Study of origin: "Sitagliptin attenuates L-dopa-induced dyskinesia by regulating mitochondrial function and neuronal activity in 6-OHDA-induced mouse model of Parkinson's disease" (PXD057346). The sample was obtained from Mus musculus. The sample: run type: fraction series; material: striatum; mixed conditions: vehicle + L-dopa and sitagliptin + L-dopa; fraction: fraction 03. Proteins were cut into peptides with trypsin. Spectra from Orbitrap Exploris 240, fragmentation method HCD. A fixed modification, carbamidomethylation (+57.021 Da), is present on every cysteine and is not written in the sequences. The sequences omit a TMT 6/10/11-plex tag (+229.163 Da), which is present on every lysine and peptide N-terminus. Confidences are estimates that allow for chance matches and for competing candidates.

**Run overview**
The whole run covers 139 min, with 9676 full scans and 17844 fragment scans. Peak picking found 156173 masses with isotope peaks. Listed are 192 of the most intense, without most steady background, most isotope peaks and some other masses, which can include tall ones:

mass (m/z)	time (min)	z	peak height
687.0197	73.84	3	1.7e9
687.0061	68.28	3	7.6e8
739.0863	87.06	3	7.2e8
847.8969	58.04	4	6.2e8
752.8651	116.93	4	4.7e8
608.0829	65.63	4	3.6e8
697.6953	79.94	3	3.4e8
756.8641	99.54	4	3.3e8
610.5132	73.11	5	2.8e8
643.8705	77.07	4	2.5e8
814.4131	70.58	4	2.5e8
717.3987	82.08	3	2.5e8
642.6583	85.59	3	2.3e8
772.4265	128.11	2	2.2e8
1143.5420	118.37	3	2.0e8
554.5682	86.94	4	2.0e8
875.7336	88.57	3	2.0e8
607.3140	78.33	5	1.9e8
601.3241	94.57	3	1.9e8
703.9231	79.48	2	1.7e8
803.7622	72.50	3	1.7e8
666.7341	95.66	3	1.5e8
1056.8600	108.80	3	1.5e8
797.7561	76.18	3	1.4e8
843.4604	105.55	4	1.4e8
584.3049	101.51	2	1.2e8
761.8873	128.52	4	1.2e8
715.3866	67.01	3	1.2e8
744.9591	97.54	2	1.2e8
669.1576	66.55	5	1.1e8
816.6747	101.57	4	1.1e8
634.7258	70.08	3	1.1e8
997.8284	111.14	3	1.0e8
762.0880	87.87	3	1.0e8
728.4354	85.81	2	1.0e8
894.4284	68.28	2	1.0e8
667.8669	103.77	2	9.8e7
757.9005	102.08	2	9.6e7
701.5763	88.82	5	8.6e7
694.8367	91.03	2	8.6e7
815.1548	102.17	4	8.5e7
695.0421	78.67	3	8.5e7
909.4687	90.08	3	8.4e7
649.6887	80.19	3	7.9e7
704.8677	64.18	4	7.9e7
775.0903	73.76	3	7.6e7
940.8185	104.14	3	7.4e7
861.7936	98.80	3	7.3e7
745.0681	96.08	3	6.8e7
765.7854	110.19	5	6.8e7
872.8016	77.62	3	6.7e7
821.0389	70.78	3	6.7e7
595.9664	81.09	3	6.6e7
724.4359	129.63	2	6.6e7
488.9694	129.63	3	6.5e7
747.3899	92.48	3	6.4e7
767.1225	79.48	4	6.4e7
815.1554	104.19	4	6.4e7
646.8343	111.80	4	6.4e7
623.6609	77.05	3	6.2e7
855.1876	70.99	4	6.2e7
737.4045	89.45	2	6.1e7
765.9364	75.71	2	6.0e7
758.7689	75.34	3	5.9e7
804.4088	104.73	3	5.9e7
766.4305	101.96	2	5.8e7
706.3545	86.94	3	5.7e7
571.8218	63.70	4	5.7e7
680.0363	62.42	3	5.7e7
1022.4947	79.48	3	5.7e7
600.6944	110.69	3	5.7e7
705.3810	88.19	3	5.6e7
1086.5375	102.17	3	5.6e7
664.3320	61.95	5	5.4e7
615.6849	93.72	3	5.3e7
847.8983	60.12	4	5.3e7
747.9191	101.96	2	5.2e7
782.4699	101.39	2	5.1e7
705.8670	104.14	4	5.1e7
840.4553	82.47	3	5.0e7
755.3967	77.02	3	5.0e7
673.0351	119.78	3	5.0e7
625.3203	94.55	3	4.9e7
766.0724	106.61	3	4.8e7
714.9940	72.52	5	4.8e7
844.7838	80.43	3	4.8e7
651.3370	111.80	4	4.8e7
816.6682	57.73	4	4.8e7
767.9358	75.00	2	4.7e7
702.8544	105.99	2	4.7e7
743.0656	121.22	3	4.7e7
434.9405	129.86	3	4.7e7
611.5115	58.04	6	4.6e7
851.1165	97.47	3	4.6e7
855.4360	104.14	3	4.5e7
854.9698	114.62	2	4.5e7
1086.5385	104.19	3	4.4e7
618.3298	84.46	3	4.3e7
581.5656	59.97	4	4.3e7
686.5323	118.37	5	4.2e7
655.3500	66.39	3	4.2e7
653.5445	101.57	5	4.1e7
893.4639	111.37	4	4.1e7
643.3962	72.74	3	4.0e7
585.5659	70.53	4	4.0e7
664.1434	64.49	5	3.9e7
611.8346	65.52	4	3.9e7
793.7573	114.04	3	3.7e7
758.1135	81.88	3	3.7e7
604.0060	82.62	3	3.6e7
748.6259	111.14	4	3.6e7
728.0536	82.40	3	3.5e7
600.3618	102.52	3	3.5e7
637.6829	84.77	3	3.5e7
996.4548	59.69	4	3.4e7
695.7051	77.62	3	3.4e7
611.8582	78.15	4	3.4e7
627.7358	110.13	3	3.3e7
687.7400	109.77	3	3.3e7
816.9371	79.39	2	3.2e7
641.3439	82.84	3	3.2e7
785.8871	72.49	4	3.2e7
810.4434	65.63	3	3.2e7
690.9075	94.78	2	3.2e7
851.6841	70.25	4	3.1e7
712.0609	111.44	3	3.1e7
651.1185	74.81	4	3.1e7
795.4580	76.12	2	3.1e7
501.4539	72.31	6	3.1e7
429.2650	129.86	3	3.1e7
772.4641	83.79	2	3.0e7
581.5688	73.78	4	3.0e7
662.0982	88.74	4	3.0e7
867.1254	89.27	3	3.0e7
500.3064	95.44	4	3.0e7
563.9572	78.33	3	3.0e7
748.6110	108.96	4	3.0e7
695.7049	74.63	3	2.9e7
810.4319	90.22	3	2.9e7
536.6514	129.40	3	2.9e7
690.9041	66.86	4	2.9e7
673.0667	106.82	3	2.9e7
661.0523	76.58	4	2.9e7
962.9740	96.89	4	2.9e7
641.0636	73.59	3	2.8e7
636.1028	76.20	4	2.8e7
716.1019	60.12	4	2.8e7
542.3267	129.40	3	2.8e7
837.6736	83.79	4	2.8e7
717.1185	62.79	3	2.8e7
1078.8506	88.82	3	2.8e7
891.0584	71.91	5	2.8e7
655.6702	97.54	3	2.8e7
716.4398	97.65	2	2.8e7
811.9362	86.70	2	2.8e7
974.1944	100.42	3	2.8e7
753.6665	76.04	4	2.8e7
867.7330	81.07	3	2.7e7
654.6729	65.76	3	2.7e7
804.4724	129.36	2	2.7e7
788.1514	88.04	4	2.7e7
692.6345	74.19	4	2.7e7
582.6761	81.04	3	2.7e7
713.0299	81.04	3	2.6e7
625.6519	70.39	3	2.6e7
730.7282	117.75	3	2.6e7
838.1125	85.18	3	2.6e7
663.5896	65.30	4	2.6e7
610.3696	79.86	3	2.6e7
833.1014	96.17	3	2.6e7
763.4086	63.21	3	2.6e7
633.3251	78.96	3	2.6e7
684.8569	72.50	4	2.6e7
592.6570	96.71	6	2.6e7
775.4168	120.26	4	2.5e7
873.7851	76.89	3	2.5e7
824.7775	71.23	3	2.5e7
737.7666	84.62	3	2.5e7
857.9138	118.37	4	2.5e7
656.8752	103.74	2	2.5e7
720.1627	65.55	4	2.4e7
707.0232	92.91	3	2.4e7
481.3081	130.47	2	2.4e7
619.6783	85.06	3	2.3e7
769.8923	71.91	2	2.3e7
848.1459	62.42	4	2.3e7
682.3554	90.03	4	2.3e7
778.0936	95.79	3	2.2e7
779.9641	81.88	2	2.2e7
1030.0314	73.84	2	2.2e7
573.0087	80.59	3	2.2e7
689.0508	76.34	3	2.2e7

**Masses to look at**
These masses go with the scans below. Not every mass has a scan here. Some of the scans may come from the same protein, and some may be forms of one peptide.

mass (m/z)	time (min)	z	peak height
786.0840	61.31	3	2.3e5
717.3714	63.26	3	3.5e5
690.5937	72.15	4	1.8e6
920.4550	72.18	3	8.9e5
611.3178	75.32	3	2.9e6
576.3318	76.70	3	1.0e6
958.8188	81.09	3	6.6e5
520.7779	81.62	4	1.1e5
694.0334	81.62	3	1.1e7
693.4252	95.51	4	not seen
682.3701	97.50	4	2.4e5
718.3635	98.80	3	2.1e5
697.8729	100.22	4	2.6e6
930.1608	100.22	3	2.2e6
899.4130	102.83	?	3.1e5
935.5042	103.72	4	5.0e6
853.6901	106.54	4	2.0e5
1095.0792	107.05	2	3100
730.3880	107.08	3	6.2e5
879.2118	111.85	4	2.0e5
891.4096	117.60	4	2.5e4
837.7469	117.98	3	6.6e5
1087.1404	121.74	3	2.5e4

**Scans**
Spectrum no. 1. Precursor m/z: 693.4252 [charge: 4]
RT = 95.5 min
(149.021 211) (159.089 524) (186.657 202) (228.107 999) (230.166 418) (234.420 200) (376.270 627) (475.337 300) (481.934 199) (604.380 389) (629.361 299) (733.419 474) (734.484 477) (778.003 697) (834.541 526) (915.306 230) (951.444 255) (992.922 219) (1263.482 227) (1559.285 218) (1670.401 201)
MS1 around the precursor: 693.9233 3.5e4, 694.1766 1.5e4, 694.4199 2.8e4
Annotation: 376.270 -> y1 +K | 475.337 -> y2 +V | 604.380 -> y3 +E | 733.419 -> y4 +E | 734.484 -> b7^2+ | 778.003 -> b8^2+ +S | 834.541 -> b9^2+ +L | 159.089 -> immonium W | 230.166 -> tag ion
Best hit: KIKPVVDSLWALEEVK
Match probability: 90%

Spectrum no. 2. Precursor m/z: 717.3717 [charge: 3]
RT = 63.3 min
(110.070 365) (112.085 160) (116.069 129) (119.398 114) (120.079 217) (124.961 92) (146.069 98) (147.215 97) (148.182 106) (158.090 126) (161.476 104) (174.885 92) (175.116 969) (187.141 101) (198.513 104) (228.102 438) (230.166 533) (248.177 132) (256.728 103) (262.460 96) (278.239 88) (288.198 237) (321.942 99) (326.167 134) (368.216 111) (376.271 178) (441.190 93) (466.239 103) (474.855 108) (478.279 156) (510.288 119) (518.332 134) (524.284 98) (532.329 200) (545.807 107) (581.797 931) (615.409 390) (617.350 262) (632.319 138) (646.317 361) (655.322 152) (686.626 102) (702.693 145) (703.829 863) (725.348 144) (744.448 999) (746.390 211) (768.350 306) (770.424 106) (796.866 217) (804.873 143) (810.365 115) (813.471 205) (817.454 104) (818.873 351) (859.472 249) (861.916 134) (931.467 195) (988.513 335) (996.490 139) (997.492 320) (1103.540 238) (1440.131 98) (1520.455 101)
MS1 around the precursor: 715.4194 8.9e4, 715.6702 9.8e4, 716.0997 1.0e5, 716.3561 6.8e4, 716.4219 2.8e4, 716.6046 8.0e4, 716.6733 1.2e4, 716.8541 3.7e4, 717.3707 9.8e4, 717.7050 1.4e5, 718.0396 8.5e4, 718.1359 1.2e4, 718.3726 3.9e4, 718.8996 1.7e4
Annotation: 175.116 -> y1 +R | 288.198 -> y2 +L | 615.409 -> y5 +TLL | 744.448 -> y6 +E | 859.472 -> y7 +N(deam) | 988.513 -> y8 +E | 1103.540 -> y9 +D | 478.279 -> b2 +TF | 524.284 -> b7^2+ | 581.797 -> b8^2+ +D | 646.317 -> b9^2+ +E | 703.829 -> b10^2+ +N(deam) | 768.350 -> b11^2+ +E | 818.873 -> b12^2+ +T | 158.090 -> y1-17 | 617.350 -> b3-17 | 746.390 -> b4-17 | 931.467 -> b6-17 | 466.239 -> b6-17^2+ | 810.365 -> b12-17^2+ | 112.085 -> immonium R-17 | 120.079 -> immonium F | 230.166 -> tag ion
Best hit: TFREQGVDEN(deam)ETLLLR
Match probability: 99%

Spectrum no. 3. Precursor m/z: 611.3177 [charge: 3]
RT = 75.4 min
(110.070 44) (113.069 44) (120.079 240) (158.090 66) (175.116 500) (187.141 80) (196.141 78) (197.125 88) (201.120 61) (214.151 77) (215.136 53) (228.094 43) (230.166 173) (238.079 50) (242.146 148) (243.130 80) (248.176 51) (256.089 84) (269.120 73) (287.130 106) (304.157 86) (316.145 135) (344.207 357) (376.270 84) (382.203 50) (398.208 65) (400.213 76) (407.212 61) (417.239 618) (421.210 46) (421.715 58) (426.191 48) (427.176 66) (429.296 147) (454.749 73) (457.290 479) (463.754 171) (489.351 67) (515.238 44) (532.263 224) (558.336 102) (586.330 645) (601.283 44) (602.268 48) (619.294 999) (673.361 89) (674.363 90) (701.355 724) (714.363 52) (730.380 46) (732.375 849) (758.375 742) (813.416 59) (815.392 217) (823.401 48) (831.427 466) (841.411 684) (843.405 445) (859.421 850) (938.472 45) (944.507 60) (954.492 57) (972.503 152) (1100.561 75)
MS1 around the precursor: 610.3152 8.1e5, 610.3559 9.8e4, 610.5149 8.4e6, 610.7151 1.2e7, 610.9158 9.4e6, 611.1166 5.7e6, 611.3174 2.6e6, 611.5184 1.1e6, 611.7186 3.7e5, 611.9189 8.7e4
Annotation: 175.116 -> y1 +R | 304.157 -> y2 +E | 417.239 -> y3 +L | 532.263 -> y4 +D | 619.294 -> y5 +S | 732.375 -> y6 +L | 344.207 -> b1 +N | 457.290 -> b2 +L | 586.330 -> b3 +E | 701.355 -> b4 +N(deam) | 758.375 -> b5 +G | 859.421 -> b6 +T | 972.503 -> b7 +L | 1100.561 -> b8 +Q | 158.090 -> y1-17 | 287.130 -> y2-17 | 400.213 -> y3-17 | 515.238 -> y4-17 | 601.283 -> y5-18 | 602.268 -> y5-17 | 714.363 -> y6-18 | 843.405 -> y7-17 | 421.715 -> y7-18^2+ | 841.411 -> b6-18 | 954.492 -> b7-18 | 429.296 -> a2 | 558.336 -> a3 | 673.361 -> a4 | 730.380 -> a5 | 831.427 -> a6 | 944.507 -> a7 | 187.141 -> internal TL-28 | 197.125 -> internal TL-18 | 201.120 -> internal LS | 214.151 -> internal LQ-28 | 215.136 -> internal TL | 242.146 -> internal LQ | 243.130 -> internal LE | 316.145 -> internal LSD | 230.166 -> tag ion
Best hit: NLEN(deam)GTLQLSDLER
Match probability: 99%

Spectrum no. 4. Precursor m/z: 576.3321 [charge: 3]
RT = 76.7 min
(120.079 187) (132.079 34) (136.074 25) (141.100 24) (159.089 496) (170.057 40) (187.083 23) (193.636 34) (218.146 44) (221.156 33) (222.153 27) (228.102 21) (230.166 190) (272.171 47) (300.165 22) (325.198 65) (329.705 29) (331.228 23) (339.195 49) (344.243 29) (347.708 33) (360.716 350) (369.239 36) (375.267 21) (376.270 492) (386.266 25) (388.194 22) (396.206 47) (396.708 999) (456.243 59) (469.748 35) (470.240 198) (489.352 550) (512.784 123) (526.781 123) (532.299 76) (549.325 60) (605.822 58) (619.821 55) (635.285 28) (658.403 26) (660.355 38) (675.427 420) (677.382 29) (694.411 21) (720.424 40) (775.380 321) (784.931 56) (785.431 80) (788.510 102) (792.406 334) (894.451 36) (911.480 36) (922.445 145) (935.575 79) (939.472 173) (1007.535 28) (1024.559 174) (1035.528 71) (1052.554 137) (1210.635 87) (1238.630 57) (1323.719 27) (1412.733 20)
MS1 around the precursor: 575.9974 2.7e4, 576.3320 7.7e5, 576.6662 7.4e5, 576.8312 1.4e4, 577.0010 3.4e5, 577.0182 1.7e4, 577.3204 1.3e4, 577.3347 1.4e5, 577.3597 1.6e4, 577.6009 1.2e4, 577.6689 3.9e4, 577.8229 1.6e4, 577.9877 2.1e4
Annotation: 376.270 -> y1 +K | 489.352 -> y2 +L | 675.427 -> y3 +W | 788.510 -> y4 +L | 935.575 -> y5 +F | 386.266 -> b1 +R | 193.636 -> b1^2+ | 549.325 -> b2 +Y | 677.382 -> b3 +Q | 339.195 -> b3^2+ | 792.406 -> b4 +D | 396.708 -> b4^2+ | 939.472 -> b5 +F | 470.240 -> b5^2+ | 1052.554 -> b6 +L | 526.781 -> b6^2+ | 1238.630 -> b7 +W | 619.821 -> b7^2+ | 658.403 -> y3-17 | 329.705 -> y3-17^2+ | 1323.719 -> y8-18 | 532.299 -> b2-17 | 660.355 -> b3-17 | 775.380 -> b4-17 | 388.194 -> b4-17^2+ | 922.445 -> b5-17 | 1035.528 -> b6-17 | 911.480 -> a5 | 1024.559 -> a6 | 1210.635 -> a7 | 272.171 -> internal LW-28 | 300.165 -> internal LW | 120.079 -> immonium F | 136.074 -> immonium Y | 159.089 -> immonium W | 230.166 -> tag ion
Best hit: RYQDFLWLK
Match probability: 99%

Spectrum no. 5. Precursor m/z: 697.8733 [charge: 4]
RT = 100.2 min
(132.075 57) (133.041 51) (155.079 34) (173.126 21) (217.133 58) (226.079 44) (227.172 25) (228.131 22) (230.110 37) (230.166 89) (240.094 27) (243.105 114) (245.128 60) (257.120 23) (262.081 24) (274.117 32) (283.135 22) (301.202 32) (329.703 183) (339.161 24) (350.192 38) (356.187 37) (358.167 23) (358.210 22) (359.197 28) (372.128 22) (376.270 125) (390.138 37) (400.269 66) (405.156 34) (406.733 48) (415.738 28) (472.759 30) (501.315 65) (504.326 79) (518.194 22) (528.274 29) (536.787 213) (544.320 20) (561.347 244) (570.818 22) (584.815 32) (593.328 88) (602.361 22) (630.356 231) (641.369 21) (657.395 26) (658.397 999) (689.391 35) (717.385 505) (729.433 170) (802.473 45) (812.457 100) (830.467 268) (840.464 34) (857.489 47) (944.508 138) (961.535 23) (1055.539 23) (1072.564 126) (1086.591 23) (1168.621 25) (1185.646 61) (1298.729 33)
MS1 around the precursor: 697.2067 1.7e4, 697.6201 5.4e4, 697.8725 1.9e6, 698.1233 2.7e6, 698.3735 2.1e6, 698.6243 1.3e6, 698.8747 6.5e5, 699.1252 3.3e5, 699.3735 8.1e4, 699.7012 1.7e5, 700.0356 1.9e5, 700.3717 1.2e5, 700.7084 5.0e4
Annotation: 376.270 -> y1 +K | 504.326 -> y2 +Q | 561.347 -> y3 +G | 658.397 -> y4 +P | 329.703 -> y4^2+ | 729.433 -> y5 +A | 857.489 -> y6 +Q | 1086.591 -> y8 +TQ | 301.202 -> b1 +A | 400.269 -> b2 +V | 501.315 -> b3 +T | 630.356 -> b4 +E | 717.385 -> b5 +S | 830.467 -> b6 +I | 944.508 -> b7 +N | 1072.564 -> b8 +Q | 1185.646 -> b9 +L | 1298.729 -> b10 +I | 544.320 -> y3-17 | 641.369 -> y4-17 | 840.464 -> y6-17 | 812.457 -> b6-18 | 1055.539 -> b8-17 | 1168.621 -> b9-17 | 602.361 -> a4 | 689.391 -> a5 | 802.473 -> a6 | 155.079 -> internal PG | 217.133 -> internal IM-28 | 227.172 -> internal LI | 228.131 -> internal IN | 230.110 -> internal TQ | 243.105 -> internal NQ | 245.128 -> internal IM | 257.120 -> internal QQ | 262.081 -> internal CT | 274.117 -> internal LC | 283.135 -> internal PGQ | 356.187 -> internal INQ | 358.167 -> internal TQQ | 358.210 -> internal LIM | 372.128 -> internal CTQ-18 | 390.138 -> internal CTQ | 405.156 -> internal MLC | 518.194 -> internal CTQQ | 133.041 -> immonium C(cam) | 230.166 -> tag ion
Best hit: AVTESINQLIMLCTQQAPGQK
Match probability: 99%

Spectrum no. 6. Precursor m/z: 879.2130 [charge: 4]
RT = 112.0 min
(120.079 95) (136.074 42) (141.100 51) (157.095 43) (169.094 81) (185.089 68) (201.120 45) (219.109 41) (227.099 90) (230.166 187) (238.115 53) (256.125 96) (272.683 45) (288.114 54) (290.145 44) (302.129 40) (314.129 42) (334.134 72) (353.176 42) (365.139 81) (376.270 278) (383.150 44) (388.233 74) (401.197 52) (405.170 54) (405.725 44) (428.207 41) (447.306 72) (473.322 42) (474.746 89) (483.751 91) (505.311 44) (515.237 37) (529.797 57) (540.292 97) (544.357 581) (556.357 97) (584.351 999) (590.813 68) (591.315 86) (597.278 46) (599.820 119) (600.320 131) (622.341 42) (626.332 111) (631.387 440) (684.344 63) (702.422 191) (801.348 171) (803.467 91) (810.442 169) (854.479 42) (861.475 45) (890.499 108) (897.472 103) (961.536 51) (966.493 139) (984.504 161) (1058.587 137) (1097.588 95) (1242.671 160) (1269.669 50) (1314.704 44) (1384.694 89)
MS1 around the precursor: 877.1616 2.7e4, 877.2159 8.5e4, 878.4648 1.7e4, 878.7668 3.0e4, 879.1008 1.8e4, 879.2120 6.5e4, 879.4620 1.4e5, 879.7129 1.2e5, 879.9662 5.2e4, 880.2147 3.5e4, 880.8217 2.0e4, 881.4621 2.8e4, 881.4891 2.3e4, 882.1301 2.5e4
Annotation: 376.270 -> y1 +K | 447.306 -> y2 +A | 544.357 -> y3 +P | 272.683 -> y3^2+ | 631.387 -> y4 +S | 702.422 -> y5 +A | 803.467 -> y6 +T | 890.499 -> y7 +S | 961.536 -> y8 +A | 1058.587 -> y9 +P | 529.797 -> y9^2+ | 1242.671 -> y11 +PS | 388.233 -> b2 +AS | 584.351 -> b4 +PV | 810.442 -> b6 +PE | 897.472 -> b7 +S | 984.504 -> b8 +S | 1097.588 -> b9 +L | 1269.669 -> b11 +TA | 1384.694 -> b12 +D | 966.493 -> b8-18 | 556.357 -> a4 | 141.100 -> internal AP-28 | 157.095 -> internal SP-28 | 169.094 -> internal AP | 185.089 -> internal SP | 201.120 -> internal SL | 219.109 -> internal AF | 227.099 -> internal PE | 238.115 -> internal APS-18 | 256.125 -> internal APS | 288.114 -> internal TAD | 290.145 -> internal AFA | 302.129 -> internal SVD | 314.129 -> internal PES | 334.134 -> internal DAF | 353.176 -> internal APSP | 401.197 -> internal LTAD | 405.170 -> internal DAFA | 428.207 -> internal PASTA | 515.237 -> internal PASTAS | 597.278 -> internal PVPESS | 120.079 -> immonium F | 230.166 -> tag ion
Best hit: ASPVPESSLTADLLSVDAFAAPSPASTASPAK
Match probability: 99%

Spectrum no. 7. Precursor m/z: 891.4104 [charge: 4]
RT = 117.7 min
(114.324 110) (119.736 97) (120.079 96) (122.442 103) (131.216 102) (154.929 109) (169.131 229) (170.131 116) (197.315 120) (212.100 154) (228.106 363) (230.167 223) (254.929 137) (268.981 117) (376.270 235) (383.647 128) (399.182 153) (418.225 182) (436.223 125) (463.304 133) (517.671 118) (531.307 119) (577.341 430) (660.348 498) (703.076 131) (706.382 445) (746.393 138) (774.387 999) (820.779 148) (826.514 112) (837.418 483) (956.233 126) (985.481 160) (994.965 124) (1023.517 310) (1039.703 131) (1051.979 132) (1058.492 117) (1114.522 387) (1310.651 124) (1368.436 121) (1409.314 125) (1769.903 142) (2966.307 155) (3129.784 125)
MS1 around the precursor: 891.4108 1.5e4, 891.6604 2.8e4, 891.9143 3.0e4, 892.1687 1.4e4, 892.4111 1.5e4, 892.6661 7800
Annotation: 376.270 -> y1 +K | 463.304 -> y2 +S | 577.341 -> y3 +N | 706.382 -> y4 +E | 837.418 -> y5 +M | 1023.517 -> y7 +SV | 418.225 -> b2 +GM | 531.307 -> b3 +L | 660.348 -> b4 +E | 774.387 -> b5 +N | 985.481 -> b7 +PN | 1114.522 -> b8 +E | 1310.651 -> b10 +PV | 746.393 -> a5 | 212.100 -> internal NP | 399.182 -> internal PVSD | 120.079 -> immonium F | 230.167 -> tag ion
Best hit: GMLENPNEPVSDLSYFDCIESVMENSK
Match probability: 99%

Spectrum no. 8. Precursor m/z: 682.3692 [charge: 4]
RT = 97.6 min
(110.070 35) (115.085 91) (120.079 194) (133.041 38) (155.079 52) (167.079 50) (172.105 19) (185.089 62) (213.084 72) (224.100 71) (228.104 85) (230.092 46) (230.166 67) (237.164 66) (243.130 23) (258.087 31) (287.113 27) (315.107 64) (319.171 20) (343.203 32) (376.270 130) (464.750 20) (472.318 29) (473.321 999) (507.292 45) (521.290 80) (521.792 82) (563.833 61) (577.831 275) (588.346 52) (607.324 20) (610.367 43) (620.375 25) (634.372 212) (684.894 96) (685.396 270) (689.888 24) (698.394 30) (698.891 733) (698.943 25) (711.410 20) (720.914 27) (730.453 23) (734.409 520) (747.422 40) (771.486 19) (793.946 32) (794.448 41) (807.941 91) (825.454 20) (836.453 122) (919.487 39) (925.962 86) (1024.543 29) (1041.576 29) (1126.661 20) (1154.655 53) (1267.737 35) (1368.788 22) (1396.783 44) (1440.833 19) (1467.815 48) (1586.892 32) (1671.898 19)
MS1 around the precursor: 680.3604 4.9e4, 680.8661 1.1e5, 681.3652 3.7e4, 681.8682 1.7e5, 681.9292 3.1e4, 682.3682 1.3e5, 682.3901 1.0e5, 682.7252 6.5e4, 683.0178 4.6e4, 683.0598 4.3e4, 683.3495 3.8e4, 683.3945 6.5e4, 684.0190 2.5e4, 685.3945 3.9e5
Annotation: 376.270 -> y1 +K | 473.321 -> y2 +P | 237.164 -> y2^2+ | 588.346 -> y3 +D | 685.396 -> y4 +P | 343.203 -> y4^2+ | 464.750 -> b6^2+ | 1041.576 -> b7 +L | 521.290 -> b7^2+ | 1154.655 -> b8 +L | 577.831 -> b8^2+ | 1267.737 -> b9 +L | 634.372 -> b9^2+ | 1396.783 -> b10 +E | 698.891 -> b10^2+ | 1467.815 -> b11 +A | 734.409 -> b11^2+ | 807.941 -> b12^2+ +F | 1671.898 -> b13 +G | 836.453 -> b13^2+ | 1024.543 -> b7-17 | 689.888 -> b10-18^2+ | 1126.661 -> a8 | 1368.788 -> a10 | 155.079 -> internal GP | 185.089 -> internal PD-28 | 213.084 -> internal PD | 230.092 -> internal PC-28 | 243.130 -> internal LE | 258.087 -> internal PC | 315.107 -> internal GPC | 120.079 -> immonium F | 133.041 -> immonium C(cam) | 230.166 -> tag ion | 521.792 -> b7^2+ isotope
Best hit: AVREENLLLEAFGPCLPDPK
Match probability: 99%

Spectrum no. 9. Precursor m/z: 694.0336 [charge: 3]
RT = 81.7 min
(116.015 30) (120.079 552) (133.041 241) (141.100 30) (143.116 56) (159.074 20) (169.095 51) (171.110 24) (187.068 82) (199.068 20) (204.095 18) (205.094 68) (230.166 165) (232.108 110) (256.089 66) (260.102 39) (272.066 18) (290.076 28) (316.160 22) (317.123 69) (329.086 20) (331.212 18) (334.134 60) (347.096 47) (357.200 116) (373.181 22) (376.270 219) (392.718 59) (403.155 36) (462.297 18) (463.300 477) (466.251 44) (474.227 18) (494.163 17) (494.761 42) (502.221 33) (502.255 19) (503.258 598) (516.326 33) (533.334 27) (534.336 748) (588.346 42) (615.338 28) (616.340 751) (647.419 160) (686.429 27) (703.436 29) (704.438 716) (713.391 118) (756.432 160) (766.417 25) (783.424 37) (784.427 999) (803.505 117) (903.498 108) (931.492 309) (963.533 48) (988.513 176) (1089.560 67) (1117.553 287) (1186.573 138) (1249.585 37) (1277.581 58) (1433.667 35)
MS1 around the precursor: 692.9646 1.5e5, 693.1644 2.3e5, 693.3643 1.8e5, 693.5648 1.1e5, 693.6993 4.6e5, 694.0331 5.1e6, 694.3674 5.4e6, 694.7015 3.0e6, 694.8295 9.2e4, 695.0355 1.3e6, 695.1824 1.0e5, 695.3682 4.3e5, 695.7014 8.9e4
Annotation: 376.270 -> y1 +K | 463.300 -> y2 +S | 534.336 -> y3 +A | 647.419 -> y4 +I | 704.438 -> y5 +G | 803.505 -> y6 +V | 963.533 -> y7 +C | 331.212 -> b1 +T | 503.258 -> b3 +GD | 616.340 -> b4 +L | 713.391 -> b5 +P | 784.427 -> b6 +A | 931.492 -> b7 +F | 988.513 -> b8 +G | 1117.553 -> b9 +E | 1277.581 -> b10 +C | 1433.667 -> b12 +VG | 516.326 -> y3-18 | 686.429 -> y5-18 | 766.417 -> b6-18 | 588.346 -> a4 | 756.432 -> a6 | 903.498 -> a7 | 1089.560 -> a9 | 1249.585 -> a10 | 141.100 -> internal PA-28 | 143.116 -> internal GI-28 | 159.074 -> internal AS | 169.095 -> internal PA | 171.110 -> internal GI | 187.068 -> internal GE | 205.094 -> internal FG | 232.108 -> internal CV-28 | 260.102 -> internal CV | 272.066 -> internal EC-18 | 290.076 -> internal EC | 316.160 -> internal PAF | 317.123 -> internal CVG | 329.086 -> internal GEC-18 | 334.134 -> internal FGE | 347.096 -> internal GEC | 373.181 -> internal PAFG | 494.163 -> internal FGEC | 502.221 -> internal PAFGE | 120.079 -> immonium F | 133.041 -> immonium C(cam) | 230.166 -> tag ion
Best hit: TGDLPAFGECVGIASK
Match probability: 99%

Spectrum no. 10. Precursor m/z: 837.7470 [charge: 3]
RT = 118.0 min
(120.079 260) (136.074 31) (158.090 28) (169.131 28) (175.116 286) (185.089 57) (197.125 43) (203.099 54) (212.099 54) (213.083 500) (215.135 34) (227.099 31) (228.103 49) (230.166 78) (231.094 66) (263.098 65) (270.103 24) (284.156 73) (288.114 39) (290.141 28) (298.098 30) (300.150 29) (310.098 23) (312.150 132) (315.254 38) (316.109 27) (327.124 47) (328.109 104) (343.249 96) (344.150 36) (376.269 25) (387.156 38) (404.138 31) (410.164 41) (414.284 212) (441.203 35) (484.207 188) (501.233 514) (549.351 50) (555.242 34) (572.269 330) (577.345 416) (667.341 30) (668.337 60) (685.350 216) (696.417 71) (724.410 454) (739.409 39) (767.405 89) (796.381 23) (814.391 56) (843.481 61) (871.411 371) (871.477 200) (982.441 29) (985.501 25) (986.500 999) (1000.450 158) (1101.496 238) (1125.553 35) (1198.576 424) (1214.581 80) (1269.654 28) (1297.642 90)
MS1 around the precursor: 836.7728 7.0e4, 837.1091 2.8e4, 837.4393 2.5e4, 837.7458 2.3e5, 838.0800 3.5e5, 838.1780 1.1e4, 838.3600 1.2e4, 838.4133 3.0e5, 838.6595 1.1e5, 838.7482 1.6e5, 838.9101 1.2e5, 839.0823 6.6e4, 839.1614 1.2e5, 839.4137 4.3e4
Annotation: 175.116 -> y1 +R | 290.141 -> y2 +D | 501.233 -> y4 +PN | 572.269 -> y5 +A | 685.350 -> y6 +L | 814.391 -> y7 +E | 871.411 -> y8 +G | 1000.450 -> y9 +E | 1101.496 -> y10 +T | 1214.581 -> y11 +L | 343.249 -> b1 +L | 414.284 -> b2 +A | 577.345 -> b3 +Y | 724.410 -> b4 +F | 871.477 -> b5 +F | 986.500 -> b6 +D | 1198.576 -> b8 +PD | 1297.642 -> b9 +V | 158.090 -> y1-17 | 387.156 -> y3-17 | 484.207 -> y4-17 | 555.242 -> y5-17 | 667.341 -> y6-18 | 796.381 -> y7-18 | 982.441 -> y9-18 | 315.254 -> a1 | 549.351 -> a3 | 696.417 -> a4 | 843.481 -> a5 | 1269.654 -> a9 | 185.089 -> internal DP-28 | 197.125 -> internal LT-18 | 203.099 -> internal TE-28 | 212.099 -> internal PN | 213.083 -> internal DP | 215.135 -> internal LT | 231.094 -> internal TE | 263.098 -> internal FD | 270.103 -> internal TEG-18 | 288.114 -> internal TEG | 298.098 -> internal EGE-18 | 300.150 -> internal GEL | 312.150 -> internal PDV | 316.109 -> internal EGE | 327.124 -> internal PND | 328.109 -> internal DPD | 410.164 -> internal FFD | 120.079 -> immonium F | 136.074 -> immonium Y | 230.166 -> tag ion
Best hit: LAYFFDPDVLTEGELAPNDR
Match probability: 99%

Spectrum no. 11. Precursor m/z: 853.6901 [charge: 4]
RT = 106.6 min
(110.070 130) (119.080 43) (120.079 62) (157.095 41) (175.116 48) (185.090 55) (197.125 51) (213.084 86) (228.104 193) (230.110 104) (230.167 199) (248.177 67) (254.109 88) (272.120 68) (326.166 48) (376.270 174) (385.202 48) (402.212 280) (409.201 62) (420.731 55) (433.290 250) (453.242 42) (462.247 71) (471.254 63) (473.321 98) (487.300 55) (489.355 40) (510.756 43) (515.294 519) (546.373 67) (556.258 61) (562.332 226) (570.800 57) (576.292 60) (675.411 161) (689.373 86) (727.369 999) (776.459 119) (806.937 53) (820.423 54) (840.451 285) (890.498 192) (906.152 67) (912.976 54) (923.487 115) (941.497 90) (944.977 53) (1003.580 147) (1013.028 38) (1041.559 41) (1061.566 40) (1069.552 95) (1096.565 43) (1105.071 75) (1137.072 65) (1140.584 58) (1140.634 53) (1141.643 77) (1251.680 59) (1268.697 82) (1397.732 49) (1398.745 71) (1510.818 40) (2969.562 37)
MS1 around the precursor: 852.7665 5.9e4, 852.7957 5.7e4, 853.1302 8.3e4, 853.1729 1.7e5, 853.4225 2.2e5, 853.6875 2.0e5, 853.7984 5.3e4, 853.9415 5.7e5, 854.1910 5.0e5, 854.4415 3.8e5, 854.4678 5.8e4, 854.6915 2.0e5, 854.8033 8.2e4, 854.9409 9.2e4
Annotation: 376.270 -> y1 +K | 433.290 -> y2 +G | 562.332 -> y3 +E | 675.411 -> y4 +L | 776.459 -> y5 +T | 890.498 -> y6 +N | 1003.580 -> y7 +L | 1140.634 -> y8 +H | 1268.697 -> y9 +Q | 1397.732 -> y10 +E | 1510.818 -> y11 +L | 402.212 -> b2 +GD | 515.294 -> b3 +I | 727.369 -> b5 +PD | 840.451 -> b6 +L | 941.497 -> b7 +T | 1069.552 -> b8 +Q | 1140.584 -> b9 +A | 1251.680 -> y9-17 | 923.487 -> b7-18 | 487.300 -> a3 | 1041.559 -> a8 | 157.095 -> internal PS-28 | 185.090 -> internal PS | 213.084 -> internal PD | 230.110 -> internal TQ | 254.109 -> internal PSS-18 | 272.120 -> internal PSS | 326.166 -> internal DIP | 385.202 -> internal PSSL | 110.070 -> immonium H | 230.167 -> tag ion | 1398.745 -> y10 isotope
Best hit: GDIPDLTQAPSSLM(ox)ETLEQHLNTLEGK
Match probability: 99%

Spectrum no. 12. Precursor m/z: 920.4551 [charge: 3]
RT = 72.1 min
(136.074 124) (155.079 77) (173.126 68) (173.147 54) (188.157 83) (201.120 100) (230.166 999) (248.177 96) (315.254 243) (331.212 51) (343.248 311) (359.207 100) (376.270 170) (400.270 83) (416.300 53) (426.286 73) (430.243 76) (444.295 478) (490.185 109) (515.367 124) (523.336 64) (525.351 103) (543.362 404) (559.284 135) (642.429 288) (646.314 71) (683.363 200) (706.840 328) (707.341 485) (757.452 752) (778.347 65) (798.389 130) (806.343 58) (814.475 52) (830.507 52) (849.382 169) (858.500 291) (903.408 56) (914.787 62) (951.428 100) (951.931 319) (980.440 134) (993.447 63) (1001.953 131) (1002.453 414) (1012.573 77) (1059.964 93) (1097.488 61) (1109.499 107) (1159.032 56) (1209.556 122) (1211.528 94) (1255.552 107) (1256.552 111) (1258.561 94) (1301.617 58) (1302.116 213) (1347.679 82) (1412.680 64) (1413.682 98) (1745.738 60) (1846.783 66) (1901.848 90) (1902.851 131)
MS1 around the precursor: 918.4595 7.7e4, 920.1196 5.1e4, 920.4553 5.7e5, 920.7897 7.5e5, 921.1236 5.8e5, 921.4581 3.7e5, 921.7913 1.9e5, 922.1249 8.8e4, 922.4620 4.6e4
Annotation: 376.270 -> y1 +K | 523.336 -> y2 +F | 683.363 -> y3 +C | 798.389 -> y4 +D | 1412.680 -> y9 | 706.840 -> y9^2+ | 1901.848 -> y14 | 951.428 -> y14^2+ | 1001.953 -> y15^2+ +T | 343.248 -> b1 +L | 444.295 -> b2 +T | 543.362 -> b3 +V | 642.429 -> b4 +V | 757.452 -> b5 +D | 858.500 -> b6 +T | 1012.573 -> b8 +PG | 1347.679 -> b11 +YGD | 1097.488 -> y6-17 | 1211.528 -> y7-17 | 993.447 -> y15-17^2+ | 426.286 -> b2-18 | 525.351 -> b3-18 | 315.254 -> a1 | 416.300 -> a2 | 515.367 -> a3 | 830.507 -> a6 | 155.079 -> internal PG | 173.126 -> internal TV-28 | 201.120 -> internal TV | 490.185 -> internal PGYGD | 136.074 -> immonium Y | 230.166 -> tag ion | 707.341 -> y9^2+ isotope | 1413.682 -> y9 isotope | 1902.851 -> y14 isotope
Best hit: LTVVDTPGYGDAINCRDCFK
Match probability: 99%

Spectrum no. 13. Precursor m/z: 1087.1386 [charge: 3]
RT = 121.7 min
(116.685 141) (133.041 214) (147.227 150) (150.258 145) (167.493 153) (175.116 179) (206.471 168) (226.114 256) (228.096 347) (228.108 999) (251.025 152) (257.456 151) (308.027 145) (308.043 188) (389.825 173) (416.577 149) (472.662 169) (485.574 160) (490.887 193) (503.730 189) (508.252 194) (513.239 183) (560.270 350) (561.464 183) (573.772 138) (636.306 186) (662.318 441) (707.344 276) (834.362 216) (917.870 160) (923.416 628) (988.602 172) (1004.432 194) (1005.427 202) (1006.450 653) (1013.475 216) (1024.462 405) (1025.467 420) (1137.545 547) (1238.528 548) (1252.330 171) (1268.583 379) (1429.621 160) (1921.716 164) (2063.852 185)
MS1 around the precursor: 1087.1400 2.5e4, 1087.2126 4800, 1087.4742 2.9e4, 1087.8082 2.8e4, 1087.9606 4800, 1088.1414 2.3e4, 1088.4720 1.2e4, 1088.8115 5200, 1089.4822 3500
Annotation: 175.116 -> y1 +R | 662.318 -> y6 | 834.362 -> y8 +GD | 508.252 -> b2 +YD | 636.306 -> b3 +Q | 707.344 -> b4 +A | 923.416 -> b6 +TD | 1024.462 -> b7 +T | 1137.545 -> b8 +I | 1268.583 -> b9 +M | 1004.432 -> y10-64 | 1238.528 -> y12-64 | 1006.450 -> b7-18 | 133.041 -> immonium C(cam) | 1005.427 -> y10-64 isotope | 1025.467 -> b7 isotope
Best hit: YDQATDTIMCVTESIFSSM(ox)GDAGEMVR
Match probability: 90%

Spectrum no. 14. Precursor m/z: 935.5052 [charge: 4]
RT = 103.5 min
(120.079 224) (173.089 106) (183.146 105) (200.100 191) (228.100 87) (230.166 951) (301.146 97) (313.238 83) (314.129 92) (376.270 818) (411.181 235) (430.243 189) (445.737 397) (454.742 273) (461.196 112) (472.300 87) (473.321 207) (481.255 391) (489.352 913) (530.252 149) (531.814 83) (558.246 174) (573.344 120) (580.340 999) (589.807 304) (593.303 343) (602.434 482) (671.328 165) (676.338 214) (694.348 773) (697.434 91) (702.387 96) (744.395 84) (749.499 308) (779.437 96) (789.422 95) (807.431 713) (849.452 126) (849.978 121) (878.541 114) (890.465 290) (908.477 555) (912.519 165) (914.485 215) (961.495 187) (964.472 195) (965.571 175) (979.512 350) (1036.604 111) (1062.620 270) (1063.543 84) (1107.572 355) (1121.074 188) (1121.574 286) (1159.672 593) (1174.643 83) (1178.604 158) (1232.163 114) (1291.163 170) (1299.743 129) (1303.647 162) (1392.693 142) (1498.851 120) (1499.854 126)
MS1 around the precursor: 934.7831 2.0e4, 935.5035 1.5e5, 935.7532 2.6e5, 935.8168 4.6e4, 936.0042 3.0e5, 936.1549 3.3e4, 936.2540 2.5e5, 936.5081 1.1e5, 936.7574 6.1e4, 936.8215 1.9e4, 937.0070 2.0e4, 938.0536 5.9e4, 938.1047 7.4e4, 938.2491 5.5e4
Annotation: 376.270 -> y1 +K | 489.352 -> y2 +I | 602.434 -> y3 +I | 749.499 -> y4 +F | 878.541 -> y5 +E | 965.571 -> y6 +S | 1062.620 -> y7 +P | 531.814 -> y7^2+ | 1159.672 -> y8 +P | 580.340 -> y8^2+ | 1498.851 -> y11 +PLE | 430.243 -> b2 +AE | 593.303 -> b3 +Y | 694.348 -> b4 +T | 807.431 -> b5 +L | 908.477 -> b6 +T | 979.512 -> b7 +A | 1107.572 -> b8 +Q | 1178.604 -> b9 +A | 1392.693 -> b11 +VD | 1121.074 -> b16^2+ | 676.338 -> b4-18 | 789.422 -> b5-18 | 890.465 -> b6-18 | 961.495 -> b7-18 | 779.437 -> a5 | 173.089 -> internal TA | 200.100 -> internal AQ | 301.146 -> internal TAQ | 314.129 -> internal PSE | 411.181 -> internal EPPS | 461.196 -> internal PSEF | 472.300 -> internal NK | 558.246 -> internal PPSEF | 573.344 -> internal TNK | 671.328 -> internal PPSEFI | 697.434 -> internal KPLE | 702.387 -> internal ETNK | 120.079 -> immonium F | 230.166 -> tag ion | 1121.574 -> b16^2+ isotope | 1499.854 -> y11 isotope
Best hit: AEYTLTAQAVDFETNKPLEPPSEFIIK
Match probability: 99%

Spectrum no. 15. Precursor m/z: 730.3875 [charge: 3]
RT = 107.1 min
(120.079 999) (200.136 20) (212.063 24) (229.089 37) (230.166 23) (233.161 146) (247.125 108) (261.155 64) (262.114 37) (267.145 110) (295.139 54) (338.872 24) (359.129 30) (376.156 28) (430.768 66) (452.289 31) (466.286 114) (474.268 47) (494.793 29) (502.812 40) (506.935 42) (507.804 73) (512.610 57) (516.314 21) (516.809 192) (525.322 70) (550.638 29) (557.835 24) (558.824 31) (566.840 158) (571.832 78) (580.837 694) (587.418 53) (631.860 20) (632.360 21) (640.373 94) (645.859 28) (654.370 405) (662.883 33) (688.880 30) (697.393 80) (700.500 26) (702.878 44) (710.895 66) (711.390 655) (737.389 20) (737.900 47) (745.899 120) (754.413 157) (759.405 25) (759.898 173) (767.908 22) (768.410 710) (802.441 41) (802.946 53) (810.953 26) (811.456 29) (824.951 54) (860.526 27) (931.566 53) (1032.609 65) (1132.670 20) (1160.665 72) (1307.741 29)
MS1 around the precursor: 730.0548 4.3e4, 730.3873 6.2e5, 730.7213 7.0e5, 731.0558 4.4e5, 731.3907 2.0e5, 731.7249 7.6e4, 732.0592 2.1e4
Annotation: 247.125 -> y2 +LD | 587.418 -> b1 +K | 700.500 -> b2 +L | 860.526 -> b3 +C | 430.768 -> b3^2+ | 931.566 -> b4 +A | 466.286 -> b4^2+ | 1032.609 -> b5 +T | 516.809 -> b5^2+ | 1160.665 -> b6 +Q | 580.837 -> b6^2+ | 1307.741 -> b7 +F | 654.370 -> b7^2+ | 711.390 -> b8^2+ +N | 768.410 -> b9^2+ +N | 824.951 -> b10^2+ +I | 507.804 -> b5-18^2+ | 571.832 -> b6-18^2+ | 645.859 -> b7-17^2+ | 702.878 -> b8-17^2+ | 759.405 -> b9-18^2+ | 759.898 -> b9-17^2+ | 1132.670 -> a6 | 229.089 -> internal NN | 233.161 -> internal IF-28 | 261.155 -> internal IF | 262.114 -> internal FN | 267.145 -> internal FF-28 | 295.139 -> internal FF | 376.156 -> internal FNN | 120.079 -> immonium F | 230.166 -> tag ion
Best hit: KLCATQFNNIFFLD
Match probability: 99%

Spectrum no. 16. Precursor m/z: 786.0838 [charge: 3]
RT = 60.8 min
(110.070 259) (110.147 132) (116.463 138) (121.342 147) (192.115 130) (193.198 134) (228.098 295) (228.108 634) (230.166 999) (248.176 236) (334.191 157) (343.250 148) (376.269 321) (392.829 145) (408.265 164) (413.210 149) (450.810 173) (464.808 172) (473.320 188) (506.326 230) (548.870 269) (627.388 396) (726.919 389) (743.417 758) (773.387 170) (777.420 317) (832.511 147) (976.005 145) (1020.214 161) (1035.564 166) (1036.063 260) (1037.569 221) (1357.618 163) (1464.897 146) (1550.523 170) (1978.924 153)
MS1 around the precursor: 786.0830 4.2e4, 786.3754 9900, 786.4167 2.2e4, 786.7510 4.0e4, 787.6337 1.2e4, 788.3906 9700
Annotation: no ion series assigned
Best hit: no reliable match

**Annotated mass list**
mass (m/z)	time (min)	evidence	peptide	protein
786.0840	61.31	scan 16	unassigned	-
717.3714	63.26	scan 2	TFREQGVDEN(deam)ETLLLR	Tln2
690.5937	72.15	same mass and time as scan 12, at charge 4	LTVVDTPGYGDAINCRDCFK	Septin2
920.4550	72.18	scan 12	LTVVDTPGYGDAINCRDCFK	Septin2
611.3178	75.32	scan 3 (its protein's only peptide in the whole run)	NLEN(deam)GTLQLSDLER	Stk24 (rests on one peptide)
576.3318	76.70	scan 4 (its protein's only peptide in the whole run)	RYQDFLWLK	Snx7 (rests on one peptide)
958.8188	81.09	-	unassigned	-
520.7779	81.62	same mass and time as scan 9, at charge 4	TGDLPAFGECVGIASK	Tln2
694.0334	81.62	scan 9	TGDLPAFGECVGIASK	Tln2
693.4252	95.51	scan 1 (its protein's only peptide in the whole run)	KIKPVVDSLWALEEVK	Vat1l (rests on one peptide)
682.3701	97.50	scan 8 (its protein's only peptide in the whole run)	AVREENLLLEAFGPCLPDPK	Clxn (rests on one peptide)
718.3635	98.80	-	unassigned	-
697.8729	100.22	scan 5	AVTESINQLIMLCTQQAPGQK	Tln2
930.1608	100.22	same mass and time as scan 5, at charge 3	AVTESINQLIMLCTQQAPGQK	Tln2
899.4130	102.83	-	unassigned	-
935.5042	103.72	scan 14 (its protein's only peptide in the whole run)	AEYTLTAQAVDFETNKPLEPPSEFIIK	Cdh8 (rests on one peptide)
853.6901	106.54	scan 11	GDIPDLTQAPSSLM(ox)ETLEQHLNTLEGK	Snap91
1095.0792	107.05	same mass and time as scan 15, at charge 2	KLCATQFNNIFFLD	Ccz1
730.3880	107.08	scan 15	KLCATQFNNIFFLD	Ccz1
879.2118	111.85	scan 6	ASPVPESSLTADLLSVDAFAAPSPASTASPAK	Snap91
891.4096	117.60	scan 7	GMLENPNEPVSDLSYFDCIESVMENSK	Tln2
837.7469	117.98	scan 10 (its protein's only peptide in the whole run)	LAYFFDPDVLTEGELAPNDR	Tut7 (rests on one peptide)
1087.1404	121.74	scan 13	YDQATDTIMCVTESIFSSM(ox)GDAGEMVR	Tln2

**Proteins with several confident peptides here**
- Scans 2, 5, 7, 9 and 13: 5 peptides of Talin-2 (Tln2, Q71LX4). These scans cover residues 181-196, 802-828, 1344-1364, 1378-1404 and 1419-1434 of its 2375 residues.
- Scans 6 and 11: 2 peptides of Clathrin coat assembly protein AP180 (Snap91, Q61548). These scans cover residues 262-288 and 599-630 of its 901 residues.